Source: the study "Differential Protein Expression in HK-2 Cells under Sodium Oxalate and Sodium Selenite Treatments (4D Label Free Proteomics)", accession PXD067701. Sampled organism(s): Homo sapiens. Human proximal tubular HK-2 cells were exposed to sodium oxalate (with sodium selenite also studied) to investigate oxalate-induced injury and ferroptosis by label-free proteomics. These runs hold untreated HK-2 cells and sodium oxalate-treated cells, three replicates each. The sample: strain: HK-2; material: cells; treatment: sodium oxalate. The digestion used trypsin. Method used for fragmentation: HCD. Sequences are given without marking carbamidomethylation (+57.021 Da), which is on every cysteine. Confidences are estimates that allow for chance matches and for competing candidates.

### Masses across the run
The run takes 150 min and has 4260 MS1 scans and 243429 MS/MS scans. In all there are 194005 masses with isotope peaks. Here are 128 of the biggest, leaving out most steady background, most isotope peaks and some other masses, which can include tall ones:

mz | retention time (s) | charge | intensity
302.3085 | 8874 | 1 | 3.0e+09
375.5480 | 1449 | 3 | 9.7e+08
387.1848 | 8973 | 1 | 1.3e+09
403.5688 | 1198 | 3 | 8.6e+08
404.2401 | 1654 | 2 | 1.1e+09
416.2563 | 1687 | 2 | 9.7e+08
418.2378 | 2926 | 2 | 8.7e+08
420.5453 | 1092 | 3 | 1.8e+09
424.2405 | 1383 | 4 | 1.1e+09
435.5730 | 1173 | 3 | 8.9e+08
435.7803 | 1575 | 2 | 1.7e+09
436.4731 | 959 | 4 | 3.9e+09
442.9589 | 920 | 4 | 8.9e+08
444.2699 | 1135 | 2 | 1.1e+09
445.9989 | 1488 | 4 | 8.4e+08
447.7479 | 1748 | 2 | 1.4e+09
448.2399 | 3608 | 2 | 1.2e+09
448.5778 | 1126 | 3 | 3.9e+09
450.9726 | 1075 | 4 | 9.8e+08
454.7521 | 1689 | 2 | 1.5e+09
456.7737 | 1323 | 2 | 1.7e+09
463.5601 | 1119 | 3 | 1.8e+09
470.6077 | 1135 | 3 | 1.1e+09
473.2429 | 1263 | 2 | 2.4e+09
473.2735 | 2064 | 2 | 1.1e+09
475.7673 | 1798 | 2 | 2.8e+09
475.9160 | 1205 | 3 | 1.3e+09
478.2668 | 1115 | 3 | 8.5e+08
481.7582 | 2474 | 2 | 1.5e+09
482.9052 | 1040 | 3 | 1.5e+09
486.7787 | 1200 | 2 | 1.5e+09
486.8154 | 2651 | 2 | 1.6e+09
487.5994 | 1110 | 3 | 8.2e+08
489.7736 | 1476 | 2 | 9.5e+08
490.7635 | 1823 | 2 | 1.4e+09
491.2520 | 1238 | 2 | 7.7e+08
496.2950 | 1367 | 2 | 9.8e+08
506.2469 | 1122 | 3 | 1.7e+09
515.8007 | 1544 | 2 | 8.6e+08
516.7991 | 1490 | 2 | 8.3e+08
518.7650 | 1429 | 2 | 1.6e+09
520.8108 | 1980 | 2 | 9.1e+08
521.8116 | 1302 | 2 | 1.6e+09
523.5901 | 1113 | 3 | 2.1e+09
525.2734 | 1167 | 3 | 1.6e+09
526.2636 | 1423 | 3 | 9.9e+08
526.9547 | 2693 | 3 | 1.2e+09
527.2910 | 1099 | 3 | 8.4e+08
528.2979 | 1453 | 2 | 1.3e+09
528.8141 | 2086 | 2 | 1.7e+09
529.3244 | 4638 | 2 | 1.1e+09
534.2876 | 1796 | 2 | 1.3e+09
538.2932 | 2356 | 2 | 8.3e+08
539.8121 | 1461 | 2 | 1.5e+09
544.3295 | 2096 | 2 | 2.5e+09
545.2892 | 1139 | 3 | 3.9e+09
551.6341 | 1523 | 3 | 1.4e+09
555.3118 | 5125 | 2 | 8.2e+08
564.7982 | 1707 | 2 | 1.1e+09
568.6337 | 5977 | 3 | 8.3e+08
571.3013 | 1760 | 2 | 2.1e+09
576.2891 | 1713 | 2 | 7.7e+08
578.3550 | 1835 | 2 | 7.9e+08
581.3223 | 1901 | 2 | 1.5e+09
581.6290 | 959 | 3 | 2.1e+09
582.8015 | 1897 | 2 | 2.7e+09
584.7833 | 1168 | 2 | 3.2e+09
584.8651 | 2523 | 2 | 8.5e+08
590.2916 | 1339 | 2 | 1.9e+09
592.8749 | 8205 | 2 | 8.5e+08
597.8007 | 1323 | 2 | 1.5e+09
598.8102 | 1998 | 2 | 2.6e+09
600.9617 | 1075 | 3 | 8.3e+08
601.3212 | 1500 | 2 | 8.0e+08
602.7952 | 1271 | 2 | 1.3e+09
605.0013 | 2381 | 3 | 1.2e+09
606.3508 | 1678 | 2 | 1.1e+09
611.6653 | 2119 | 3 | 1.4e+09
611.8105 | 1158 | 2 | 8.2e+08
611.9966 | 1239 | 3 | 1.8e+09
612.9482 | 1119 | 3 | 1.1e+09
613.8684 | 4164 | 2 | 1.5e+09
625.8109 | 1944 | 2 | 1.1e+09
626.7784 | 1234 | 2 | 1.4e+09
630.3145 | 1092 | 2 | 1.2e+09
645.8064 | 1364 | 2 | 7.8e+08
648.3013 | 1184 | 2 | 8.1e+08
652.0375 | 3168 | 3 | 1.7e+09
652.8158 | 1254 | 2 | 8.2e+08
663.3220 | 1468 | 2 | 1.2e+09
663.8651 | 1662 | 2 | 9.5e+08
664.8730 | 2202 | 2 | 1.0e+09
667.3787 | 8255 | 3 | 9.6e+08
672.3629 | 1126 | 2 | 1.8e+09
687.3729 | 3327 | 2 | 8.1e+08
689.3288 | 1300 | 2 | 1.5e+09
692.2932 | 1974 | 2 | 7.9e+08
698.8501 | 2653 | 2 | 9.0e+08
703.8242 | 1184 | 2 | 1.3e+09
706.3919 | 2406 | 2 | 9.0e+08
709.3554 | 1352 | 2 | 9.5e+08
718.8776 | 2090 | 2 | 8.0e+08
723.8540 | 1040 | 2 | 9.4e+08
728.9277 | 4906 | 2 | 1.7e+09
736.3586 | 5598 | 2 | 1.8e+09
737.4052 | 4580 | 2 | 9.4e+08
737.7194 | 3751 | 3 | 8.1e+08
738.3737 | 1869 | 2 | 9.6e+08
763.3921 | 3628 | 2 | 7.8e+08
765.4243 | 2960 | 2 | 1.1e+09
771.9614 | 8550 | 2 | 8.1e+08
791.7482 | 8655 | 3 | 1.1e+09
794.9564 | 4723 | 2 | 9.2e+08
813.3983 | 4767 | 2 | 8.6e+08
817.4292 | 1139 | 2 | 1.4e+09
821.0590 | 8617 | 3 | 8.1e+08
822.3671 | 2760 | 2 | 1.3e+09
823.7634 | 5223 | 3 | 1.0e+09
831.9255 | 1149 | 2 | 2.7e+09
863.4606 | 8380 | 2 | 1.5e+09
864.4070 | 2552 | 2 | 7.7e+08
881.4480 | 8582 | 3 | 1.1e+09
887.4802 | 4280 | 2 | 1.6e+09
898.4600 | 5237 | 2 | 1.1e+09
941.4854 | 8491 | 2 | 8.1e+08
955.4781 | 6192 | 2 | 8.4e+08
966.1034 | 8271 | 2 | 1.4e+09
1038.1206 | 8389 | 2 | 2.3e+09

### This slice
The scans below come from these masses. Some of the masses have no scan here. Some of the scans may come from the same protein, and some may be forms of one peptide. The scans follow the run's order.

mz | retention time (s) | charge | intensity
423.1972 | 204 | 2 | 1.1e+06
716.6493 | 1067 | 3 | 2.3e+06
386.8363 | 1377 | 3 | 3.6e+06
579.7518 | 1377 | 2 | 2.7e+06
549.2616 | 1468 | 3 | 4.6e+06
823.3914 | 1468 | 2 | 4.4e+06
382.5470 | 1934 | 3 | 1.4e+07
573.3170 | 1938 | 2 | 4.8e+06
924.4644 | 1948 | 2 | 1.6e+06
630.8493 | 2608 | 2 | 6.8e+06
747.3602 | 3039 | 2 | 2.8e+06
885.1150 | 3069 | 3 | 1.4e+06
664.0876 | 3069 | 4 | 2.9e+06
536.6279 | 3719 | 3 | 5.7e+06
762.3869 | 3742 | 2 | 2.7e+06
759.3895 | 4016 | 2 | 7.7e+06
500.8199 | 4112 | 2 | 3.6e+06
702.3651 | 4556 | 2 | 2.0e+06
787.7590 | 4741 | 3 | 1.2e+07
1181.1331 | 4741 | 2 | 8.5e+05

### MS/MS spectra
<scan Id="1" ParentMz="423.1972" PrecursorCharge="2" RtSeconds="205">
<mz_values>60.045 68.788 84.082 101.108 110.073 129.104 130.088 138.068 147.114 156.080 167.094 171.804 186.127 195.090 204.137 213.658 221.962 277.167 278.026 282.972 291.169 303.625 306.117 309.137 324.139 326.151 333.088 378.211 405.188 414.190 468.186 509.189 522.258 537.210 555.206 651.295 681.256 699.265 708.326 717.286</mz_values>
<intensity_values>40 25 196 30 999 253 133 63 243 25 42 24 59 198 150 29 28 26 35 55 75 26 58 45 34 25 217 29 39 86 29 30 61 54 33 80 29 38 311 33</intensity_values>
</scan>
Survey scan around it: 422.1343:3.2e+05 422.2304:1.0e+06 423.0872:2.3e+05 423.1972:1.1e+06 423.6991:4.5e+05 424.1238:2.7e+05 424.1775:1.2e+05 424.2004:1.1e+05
Proposed peptide: HGEGSSSGK
Confidence in the match: 0.99
From: Small ribosomal subunit protein eS1 (RPS3A, P61247)
Labelled peaks: y1 = 147.114, y2 = 204.137, y3 = 291.169, y6 = 522.258, y7 = 651.295, y7++ = 326.151, y8 = 708.326, b2 = 195.090, b3 = 324.139, b5 = 468.186, b6 = 555.206, b8 = 699.265, y1-H2O = 129.104, y1-NH3 = 130.088, y2-H2O = 186.127, b3-H2O = 306.117, b6-H2O = 537.210, b8-H2O = 681.256, a2 = 167.094, precursor-H2O++ = 414.190, Imm-S = 60.045, Imm-K-NH3 = 84.082, Imm-K = 101.108, Imm-H = 110.073

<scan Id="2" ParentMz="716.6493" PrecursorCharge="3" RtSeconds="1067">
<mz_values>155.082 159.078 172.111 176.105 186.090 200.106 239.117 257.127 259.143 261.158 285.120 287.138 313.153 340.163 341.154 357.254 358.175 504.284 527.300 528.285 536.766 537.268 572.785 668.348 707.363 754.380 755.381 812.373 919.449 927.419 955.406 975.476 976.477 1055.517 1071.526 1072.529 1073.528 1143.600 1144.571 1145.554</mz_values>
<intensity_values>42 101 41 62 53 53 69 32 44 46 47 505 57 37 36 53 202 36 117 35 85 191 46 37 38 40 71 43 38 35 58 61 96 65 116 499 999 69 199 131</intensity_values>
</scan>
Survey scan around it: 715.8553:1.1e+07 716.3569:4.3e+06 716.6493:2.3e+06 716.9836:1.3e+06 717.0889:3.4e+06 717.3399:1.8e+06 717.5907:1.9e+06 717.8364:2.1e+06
Proposed peptide: THHCSEEKEDEDYMPIK
Confidence in the match: 0.60
From: Peptidyl-prolyl cis-trans isomerase-like 4 (PPIL4, Q8WUA2), if the peptide is right
Labelled peaks: y3 = 357.254, y15++ = 955.406, b2 = 239.117

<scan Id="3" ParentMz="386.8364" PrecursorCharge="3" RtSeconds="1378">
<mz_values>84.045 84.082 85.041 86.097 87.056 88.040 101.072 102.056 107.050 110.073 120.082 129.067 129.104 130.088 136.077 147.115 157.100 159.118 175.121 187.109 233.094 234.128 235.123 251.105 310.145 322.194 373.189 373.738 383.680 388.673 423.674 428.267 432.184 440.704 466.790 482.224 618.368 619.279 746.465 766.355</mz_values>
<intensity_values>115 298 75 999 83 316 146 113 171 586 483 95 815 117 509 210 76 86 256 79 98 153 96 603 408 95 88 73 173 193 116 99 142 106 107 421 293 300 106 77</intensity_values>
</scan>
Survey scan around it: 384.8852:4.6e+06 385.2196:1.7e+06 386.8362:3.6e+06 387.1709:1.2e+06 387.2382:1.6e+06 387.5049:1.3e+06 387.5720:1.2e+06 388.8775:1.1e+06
Proposed peptide: DYNFHCFR
Confidence in the match: 0.99
From: Ras-related GTP-binding protein C (RRAGC, Q9HB90) (or a close relative)
Labelled peaks: y1 = 175.121, y2 = 322.194, y3 = 482.224, y4 = 619.279, y4++ = 310.145, y5 = 766.355, y5++ = 383.680, y6++ = 440.704, y6-NH3++ = 432.184, a1 = 88.040, a2 = 251.105, Imm-N = 87.056, Imm-H = 110.073, Imm-F = 120.082, Imm-Y = 136.077

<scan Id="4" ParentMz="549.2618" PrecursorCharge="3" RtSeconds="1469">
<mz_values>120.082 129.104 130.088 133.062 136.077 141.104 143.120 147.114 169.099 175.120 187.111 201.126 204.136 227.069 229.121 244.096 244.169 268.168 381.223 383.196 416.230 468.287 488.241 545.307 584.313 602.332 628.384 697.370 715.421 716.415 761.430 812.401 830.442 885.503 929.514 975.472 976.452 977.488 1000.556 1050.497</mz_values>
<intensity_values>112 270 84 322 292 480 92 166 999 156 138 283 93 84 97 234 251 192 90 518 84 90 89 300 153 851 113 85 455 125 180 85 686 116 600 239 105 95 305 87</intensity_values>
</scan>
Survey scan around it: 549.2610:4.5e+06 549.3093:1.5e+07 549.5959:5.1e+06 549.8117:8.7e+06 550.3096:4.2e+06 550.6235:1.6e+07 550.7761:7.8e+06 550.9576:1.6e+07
Proposed peptide: DQGADAIYDHINEGK
Confidence in the match: 0.90
From: Cytochrome b-c1 complex subunit 9 (UQCR10, Q9UDW1)
Labelled peaks: y1 = 147.114, y2 = 204.136, y6 = 697.370, y7 = 812.401, y8 = 975.472, y8++ = 488.241, b2 = 244.096, y1-H2O = 129.104, y1-NH3 = 130.088, y2-NH3 = 187.111, b2-NH3 = 227.069, Imm-Y = 136.077

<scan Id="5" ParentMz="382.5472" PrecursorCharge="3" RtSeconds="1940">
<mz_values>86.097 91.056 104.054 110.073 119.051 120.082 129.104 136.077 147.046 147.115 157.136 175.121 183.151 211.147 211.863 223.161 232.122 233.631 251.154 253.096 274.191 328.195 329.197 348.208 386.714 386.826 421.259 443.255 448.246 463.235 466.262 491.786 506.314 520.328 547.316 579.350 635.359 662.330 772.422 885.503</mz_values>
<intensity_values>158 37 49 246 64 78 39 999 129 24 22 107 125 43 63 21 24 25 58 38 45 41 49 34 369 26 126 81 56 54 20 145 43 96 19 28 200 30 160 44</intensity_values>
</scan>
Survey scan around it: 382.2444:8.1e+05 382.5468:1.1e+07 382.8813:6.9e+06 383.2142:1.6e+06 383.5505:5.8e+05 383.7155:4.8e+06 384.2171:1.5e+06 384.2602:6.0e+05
Proposed peptide: YPLHDVFVR
Confidence in the match: 0.99
From: Small ribosomal subunit protein eS1 (RPS3A, P61247)
Labelled peaks: y1 = 175.121, y2 = 274.191, y3 = 421.259, y4 = 520.328, y5 = 635.359, y6 = 772.422, y6++ = 386.714, y7 = 885.503, y7++ = 443.255, y8++ = 491.786, internal PL-CO = 183.151, internal PL = 211.147, internal LH = 251.154, internal HD = 253.096, internal PLH = 348.208, internal PLHD = 463.235, Imm-L/I = 86.097, Imm-H = 110.073, Imm-F = 120.082, Imm-Y = 136.077

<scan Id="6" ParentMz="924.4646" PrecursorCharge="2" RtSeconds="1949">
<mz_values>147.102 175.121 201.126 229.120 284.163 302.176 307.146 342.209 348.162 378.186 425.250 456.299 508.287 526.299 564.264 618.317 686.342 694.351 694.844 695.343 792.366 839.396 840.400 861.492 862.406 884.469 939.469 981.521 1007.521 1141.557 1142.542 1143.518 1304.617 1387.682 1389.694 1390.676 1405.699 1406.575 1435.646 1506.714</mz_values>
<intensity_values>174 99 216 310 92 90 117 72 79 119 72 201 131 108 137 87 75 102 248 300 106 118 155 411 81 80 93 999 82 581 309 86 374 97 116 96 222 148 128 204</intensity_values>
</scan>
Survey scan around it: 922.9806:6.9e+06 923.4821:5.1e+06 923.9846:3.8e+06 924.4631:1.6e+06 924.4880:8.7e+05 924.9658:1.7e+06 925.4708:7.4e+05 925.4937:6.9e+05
Proposed peptide: EVITTYCPANNEPIAR
Confidence in the match: 0.99
From: Alpha-aminoadipic semialdehyde dehydrogenase (ALDH7A1, P49419)
Labelled peaks: y1 = 175.121, y4 = 456.299, y8 = 884.469, y9 = 981.521, y10 = 1141.557, y11 = 1304.617, y13 = 1506.714, b2 = 229.120, b3 = 342.209, b4-H2O = 425.250, b5-H2O = 526.299, a2 = 201.126

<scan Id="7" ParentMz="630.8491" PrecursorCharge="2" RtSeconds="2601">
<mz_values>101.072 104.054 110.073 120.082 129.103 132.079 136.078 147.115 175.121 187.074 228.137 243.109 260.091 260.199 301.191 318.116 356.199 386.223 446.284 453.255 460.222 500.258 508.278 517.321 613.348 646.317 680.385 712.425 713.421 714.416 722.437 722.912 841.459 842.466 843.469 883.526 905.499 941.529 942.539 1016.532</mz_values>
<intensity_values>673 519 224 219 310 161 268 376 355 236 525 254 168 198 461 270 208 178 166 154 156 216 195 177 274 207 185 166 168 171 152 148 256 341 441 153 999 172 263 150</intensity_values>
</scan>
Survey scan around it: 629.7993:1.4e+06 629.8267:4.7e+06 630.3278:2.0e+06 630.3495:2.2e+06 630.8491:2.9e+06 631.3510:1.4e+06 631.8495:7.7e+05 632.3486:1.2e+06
Proposed peptide: INQPQYAWLK
Confidence in the match: 0.99
From: Alpha-aminoadipic semialdehyde dehydrogenase (ALDH7A1, P49419)
Labelled peaks: y1 = 147.115, y2 = 260.199, y3 = 446.284, y4 = 517.321, y5 = 680.385, y7 = 905.499, b2 = 228.137, b3 = 356.199, b4 = 453.255, y1-H2O = 129.103, y8-NH3 = 1016.532, internal PQYA = 460.222, Imm-Q = 101.072, Imm-Y = 136.078

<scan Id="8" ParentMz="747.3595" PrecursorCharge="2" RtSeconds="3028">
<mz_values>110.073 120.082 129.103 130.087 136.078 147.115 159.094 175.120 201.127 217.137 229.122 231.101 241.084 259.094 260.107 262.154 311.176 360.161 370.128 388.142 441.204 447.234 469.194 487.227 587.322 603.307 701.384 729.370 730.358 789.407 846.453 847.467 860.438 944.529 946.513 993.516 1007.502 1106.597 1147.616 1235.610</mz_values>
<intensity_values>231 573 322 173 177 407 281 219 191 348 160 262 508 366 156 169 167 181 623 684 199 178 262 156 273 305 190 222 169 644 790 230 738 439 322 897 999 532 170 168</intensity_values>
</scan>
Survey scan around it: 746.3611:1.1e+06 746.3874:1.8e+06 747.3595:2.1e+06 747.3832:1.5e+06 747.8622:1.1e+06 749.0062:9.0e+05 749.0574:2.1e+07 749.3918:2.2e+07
Proposed peptide: EEEVFAWNNEVK
Confidence in the match: 0.99
From: Alpha-aminoadipic semialdehyde dehydrogenase (ALDH7A1, P49419)
Labelled peaks: y1 = 147.115, y5 = 603.307, y6 = 789.407, y7 = 860.438, y8 = 1007.502, y10 = 1235.610, b2 = 259.094, b3 = 388.142, y1-H2O = 129.103, y1-NH3 = 130.087, b2-H2O = 241.084, b3-H2O = 370.128, b4-H2O = 469.194, a2 = 231.101, Imm-F = 120.082, Imm-W = 159.094

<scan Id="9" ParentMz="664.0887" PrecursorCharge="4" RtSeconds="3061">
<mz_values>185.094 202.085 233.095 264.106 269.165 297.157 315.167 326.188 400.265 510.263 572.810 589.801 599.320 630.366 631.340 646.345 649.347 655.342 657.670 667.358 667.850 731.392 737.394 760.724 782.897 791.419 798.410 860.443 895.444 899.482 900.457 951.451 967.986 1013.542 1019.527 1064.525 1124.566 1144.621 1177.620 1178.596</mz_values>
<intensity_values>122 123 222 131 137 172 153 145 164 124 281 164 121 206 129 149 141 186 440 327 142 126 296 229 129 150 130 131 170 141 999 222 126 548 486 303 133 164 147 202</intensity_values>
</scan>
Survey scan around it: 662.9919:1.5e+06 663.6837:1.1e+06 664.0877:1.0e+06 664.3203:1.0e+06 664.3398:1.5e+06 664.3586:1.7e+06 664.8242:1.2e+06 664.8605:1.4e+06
Proposed peptide: EMITMLHYDLLHHPYEPSGNKK
Confidence in the match: 0.60
From: Cell division cycle 5-like protein (CDC5L, Q99459), if the peptide is right
Labelled peaks: y6 = 630.366, y9 = 1019.527, y9++ = 510.263, y16++ = 967.986, y19+++ = 760.724, y20+++ = 798.410, a2 = 233.095

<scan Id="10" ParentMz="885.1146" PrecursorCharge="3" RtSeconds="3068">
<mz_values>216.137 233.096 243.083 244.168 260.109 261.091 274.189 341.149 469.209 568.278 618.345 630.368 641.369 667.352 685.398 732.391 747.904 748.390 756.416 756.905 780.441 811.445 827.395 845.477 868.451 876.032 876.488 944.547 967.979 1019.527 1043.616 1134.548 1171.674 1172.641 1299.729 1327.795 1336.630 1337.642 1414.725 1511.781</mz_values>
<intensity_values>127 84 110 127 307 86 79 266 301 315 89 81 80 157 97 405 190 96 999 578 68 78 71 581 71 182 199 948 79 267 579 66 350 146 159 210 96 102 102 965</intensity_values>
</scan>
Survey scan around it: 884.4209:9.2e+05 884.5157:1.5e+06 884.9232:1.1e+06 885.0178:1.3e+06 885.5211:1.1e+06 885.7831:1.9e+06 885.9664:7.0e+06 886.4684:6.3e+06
Proposed peptide: EMITMLHYDLLHHPYEPSGNKK
Confidence in the match: 0.60
From: Cell division cycle 5-like protein (CDC5L, Q99459), if the peptide is right
Labelled peaks: y6 = 630.368, y9 = 1019.527, y16++ = 967.979, b2 = 261.091, b2-H2O = 243.083, a2 = 233.096

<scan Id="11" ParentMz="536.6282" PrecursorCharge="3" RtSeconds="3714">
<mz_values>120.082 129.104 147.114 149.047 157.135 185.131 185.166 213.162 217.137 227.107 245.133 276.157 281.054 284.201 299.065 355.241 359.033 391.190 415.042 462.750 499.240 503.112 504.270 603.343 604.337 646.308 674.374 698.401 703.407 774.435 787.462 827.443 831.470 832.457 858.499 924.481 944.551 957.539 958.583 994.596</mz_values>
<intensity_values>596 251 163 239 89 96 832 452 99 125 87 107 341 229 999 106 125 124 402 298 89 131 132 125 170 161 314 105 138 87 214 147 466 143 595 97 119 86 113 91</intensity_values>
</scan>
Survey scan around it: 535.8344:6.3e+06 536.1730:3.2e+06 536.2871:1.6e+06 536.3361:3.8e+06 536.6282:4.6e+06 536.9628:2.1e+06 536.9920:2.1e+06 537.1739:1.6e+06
Proposed peptide: QAVSMFLGAVEEAKK
Confidence in the match: 0.90
From: Alpha-aminoadipic semialdehyde dehydrogenase (ALDH7A1, P49419)
Labelled peaks: y1 = 147.114, y5 = 604.337, y6 = 703.407, y7 = 774.435, y8 = 831.470, y9 = 944.551, y1-H2O = 129.104, b5-H2O = 499.240, b6-H2O = 646.308, Imm-F = 120.082
Probable second peptide in the scan: LVALAVIDEK/2 at m/z 535.83, with b2 = 213.162, y2 = 276.157, b3 = 284.201, y3 = 391.190, y4 = 504.270, y5 = 603.343, y7 = 787.462, y8 = 858.499

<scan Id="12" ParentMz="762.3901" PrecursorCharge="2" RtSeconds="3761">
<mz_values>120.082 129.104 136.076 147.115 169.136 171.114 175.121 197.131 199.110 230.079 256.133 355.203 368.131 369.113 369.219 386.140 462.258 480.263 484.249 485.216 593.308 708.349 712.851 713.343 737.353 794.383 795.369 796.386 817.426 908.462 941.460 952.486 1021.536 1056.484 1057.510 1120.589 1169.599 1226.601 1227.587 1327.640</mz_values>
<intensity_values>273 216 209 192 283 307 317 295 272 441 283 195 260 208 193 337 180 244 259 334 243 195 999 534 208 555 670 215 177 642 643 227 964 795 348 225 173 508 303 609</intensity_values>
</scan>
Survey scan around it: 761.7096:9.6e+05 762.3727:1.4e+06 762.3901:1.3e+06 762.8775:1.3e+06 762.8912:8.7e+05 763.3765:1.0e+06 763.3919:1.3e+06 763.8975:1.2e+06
Proposed peptide: VPTGLDFGQEGFTR
Confidence in the match: 0.99
From: 28S rRNA (cytosine(4447)-C(5))-methyltransferase (NOP2, P46087)
Labelled peaks: y1 = 175.121, y4 = 480.263, y7 = 794.383, y8 = 941.460, y9 = 1056.484, y11 = 1226.601, y12 = 1327.640, y13++ = 712.851, b2 = 197.131, b4 = 355.203, y4-H2O = 462.258, a2 = 169.136, internal GL = 171.114, internal PT = 199.110, internal PTG = 256.133, internal PTGL = 369.219, internal PTGLD = 484.249, Imm-F = 120.082

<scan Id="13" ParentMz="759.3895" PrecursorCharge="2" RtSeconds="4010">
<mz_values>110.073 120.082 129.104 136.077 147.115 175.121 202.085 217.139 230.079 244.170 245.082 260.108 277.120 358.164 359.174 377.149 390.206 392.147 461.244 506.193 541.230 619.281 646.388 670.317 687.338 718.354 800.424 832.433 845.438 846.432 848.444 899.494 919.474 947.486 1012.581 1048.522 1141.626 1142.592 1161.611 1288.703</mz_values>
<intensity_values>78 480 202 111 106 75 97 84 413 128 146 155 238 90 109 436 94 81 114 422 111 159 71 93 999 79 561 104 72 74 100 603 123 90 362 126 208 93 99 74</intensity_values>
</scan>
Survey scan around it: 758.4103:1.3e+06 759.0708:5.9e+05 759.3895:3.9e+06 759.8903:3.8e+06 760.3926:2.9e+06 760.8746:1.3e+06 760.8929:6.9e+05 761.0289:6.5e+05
Proposed peptide: NDFEIVLPENAEK
Confidence in the match: 0.99
From: Cell division cycle 5-like protein (CDC5L, Q99459)
Labelled peaks: y1 = 147.115, y4 = 461.244, y6 = 687.338, y7 = 800.424, y8 = 899.494, y9 = 1012.581, y10 = 1141.626, y11 = 1288.703, b2 = 230.079, b3 = 377.149, b4 = 506.193, b5 = 619.281, b6 = 718.354, y1-H2O = 129.104, y6-NH3 = 670.317, a2 = 202.085, internal FE = 277.120, internal FEI = 390.206, internal PENAE = 541.230, Imm-F = 120.082

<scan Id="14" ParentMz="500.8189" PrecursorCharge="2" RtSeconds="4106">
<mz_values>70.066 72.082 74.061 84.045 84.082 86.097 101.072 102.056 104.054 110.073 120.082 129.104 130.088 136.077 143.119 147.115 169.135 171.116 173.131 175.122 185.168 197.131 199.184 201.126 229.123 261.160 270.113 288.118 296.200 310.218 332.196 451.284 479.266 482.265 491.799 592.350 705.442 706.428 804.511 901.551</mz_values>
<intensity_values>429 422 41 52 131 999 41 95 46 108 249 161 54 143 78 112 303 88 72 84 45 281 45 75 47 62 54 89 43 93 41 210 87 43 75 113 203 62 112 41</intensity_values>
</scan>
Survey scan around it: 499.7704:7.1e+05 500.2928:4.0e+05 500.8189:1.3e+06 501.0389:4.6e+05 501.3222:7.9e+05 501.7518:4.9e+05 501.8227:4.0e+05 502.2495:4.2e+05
Proposed peptide: VPVLIFANK
Confidence in the match: 0.99
From: ADP-ribosylation factor-like protein 3 (ARL3, P36405)
Labelled peaks: y1 = 147.115, y2 = 261.160, y3 = 332.196, y4 = 479.266, y5 = 592.350, y6 = 705.442, y7 = 804.511, y8 = 901.551, y8++ = 451.284, b2 = 197.131, b3 = 296.200, y1-H2O = 129.104, y1-NH3 = 130.088, a2 = 169.135, internal PVL = 310.218, Imm-P = 70.066, Imm-V = 72.082, Imm-K-NH3 = 84.082, Imm-L/I = 86.097, Imm-F = 120.082

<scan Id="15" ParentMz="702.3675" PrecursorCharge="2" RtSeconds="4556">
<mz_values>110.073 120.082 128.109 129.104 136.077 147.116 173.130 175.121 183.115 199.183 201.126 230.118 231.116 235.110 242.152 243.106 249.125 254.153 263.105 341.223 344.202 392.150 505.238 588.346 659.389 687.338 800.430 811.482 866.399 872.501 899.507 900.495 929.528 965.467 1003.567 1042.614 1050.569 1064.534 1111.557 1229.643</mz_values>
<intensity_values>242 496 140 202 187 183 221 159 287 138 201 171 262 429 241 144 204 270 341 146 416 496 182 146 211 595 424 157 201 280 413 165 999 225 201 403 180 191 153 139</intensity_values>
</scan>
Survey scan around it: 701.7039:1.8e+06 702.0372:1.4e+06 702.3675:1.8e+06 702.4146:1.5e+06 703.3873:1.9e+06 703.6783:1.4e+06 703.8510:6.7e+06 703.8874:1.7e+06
Relative to scan 13, the neutral mass is about 114.04 Da lighter. The peaks in common include scan 13's y1, y6, y7 and y8. Shifted by that mass: that scan's b3 to 263.105 (b2 here), b4 to 392.150 (b3 here), b5 to 505.238 (b4 here).
Proposed peptide: DFEIVLPENAEK
Confidence in the match: 0.90
From: Cell division cycle 5-like protein (CDC5L, Q99459)
Labelled peaks: y1 = 147.116, y6 = 687.338, y7 = 800.430, y8 = 899.507, b2 = 263.105, b3 = 392.150, b4 = 505.238, y1-H2O = 129.104, b10-NH3 = 1111.557, a2 = 235.110, Imm-F = 120.082

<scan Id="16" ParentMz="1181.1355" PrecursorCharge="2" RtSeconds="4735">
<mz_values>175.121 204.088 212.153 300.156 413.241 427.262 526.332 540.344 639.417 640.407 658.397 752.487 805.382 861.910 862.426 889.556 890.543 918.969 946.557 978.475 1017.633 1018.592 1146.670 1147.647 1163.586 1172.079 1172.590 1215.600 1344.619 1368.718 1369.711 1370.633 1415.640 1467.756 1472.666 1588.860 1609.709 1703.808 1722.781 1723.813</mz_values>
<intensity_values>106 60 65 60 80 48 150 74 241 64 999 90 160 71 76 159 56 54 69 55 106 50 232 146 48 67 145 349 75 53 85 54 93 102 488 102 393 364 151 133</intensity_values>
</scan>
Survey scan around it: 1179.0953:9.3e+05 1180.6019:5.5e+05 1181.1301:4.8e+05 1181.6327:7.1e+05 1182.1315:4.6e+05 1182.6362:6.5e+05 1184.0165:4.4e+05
Proposed peptide: VAELLLLHGAEPNCADPATLTR
Confidence in the match: 0.99
From: Cyclin-dependent kinase inhibitor 2A (CDKN2A, P42771) (or a close relative)
Labelled peaks: y1 = 175.121, y6 = 658.397, y11 = 1215.600, y12 = 1344.619, y13 = 1415.640, y14 = 1472.666, y15 = 1609.709, y15++ = 805.382, y16++ = 861.910, b3 = 300.156, b4 = 413.241, b5 = 526.332, b6 = 639.417, b7 = 752.487, b8 = 889.556, b9 = 946.557, b11 = 1146.670, b16 = 1703.808, b19-NH3++ = 978.475, precursor-NH3++ = 1172.590

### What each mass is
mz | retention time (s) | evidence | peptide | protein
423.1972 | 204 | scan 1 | HGEGSSSGK | RPS3A
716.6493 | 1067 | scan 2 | THHCSEEKEDEDYMPIK (uncertain) | PPIL4, if the peptide is right
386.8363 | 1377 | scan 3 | DYNFHCFR | RRAGC (or a close relative)
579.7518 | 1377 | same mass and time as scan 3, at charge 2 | DYNFHCFR | RRAGC (or a close relative)
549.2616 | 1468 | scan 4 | DQGADAIYDHINEGK | UQCR10
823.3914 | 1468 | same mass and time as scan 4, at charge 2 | DQGADAIYDHINEGK | UQCR10
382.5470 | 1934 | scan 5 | YPLHDVFVR | RPS3A
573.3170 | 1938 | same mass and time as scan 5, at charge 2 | YPLHDVFVR | RPS3A
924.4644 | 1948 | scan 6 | EVITTYCPANNEPIAR | ALDH7A1
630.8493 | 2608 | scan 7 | INQPQYAWLK | ALDH7A1
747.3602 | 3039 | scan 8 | EEEVFAWNNEVK | ALDH7A1
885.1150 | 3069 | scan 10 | EMITMLHYDLLHHPYEPSGNKK (uncertain) | CDC5L, if the peptide is right
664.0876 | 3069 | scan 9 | EMITMLHYDLLHHPYEPSGNKK (uncertain) | CDC5L, if the peptide is right
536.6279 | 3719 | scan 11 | QAVSMFLGAVEEAKK | ALDH7A1
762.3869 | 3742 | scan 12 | VPTGLDFGQEGFTR | NOP2
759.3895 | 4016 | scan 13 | NDFEIVLPENAEK | CDC5L
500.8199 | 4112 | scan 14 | VPVLIFANK | ARL3
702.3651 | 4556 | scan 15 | DFEIVLPENAEK | CDC5L
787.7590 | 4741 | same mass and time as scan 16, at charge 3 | VAELLLLHGAEPNCADPATLTR | CDKN2A (or a close relative)
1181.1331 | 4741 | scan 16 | VAELLLLHGAEPNCADPATLTR | CDKN2A (or a close relative)

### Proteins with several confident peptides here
- Scans 1 and 5: 2 peptides of Small ribosomal subunit protein eS1 (RPS3A, P61247). These scans cover residues 205-213 and 232-240 of its 264 residues.
- Scans 6, 7, 8 and 11: 4 peptides of Alpha-aminoadipic semialdehyde dehydrogenase (ALDH7A1, P49419). These scans cover residues 34-43, 64-79, 376-390 and 441-452 of its 539 residues.
- Scans 13 and 15: 2 peptides of Cell division cycle 5-like protein (CDC5L, Q99459). These scans cover residues 488-500 of its 802 residues. Scans 9 and 10 may belong here too.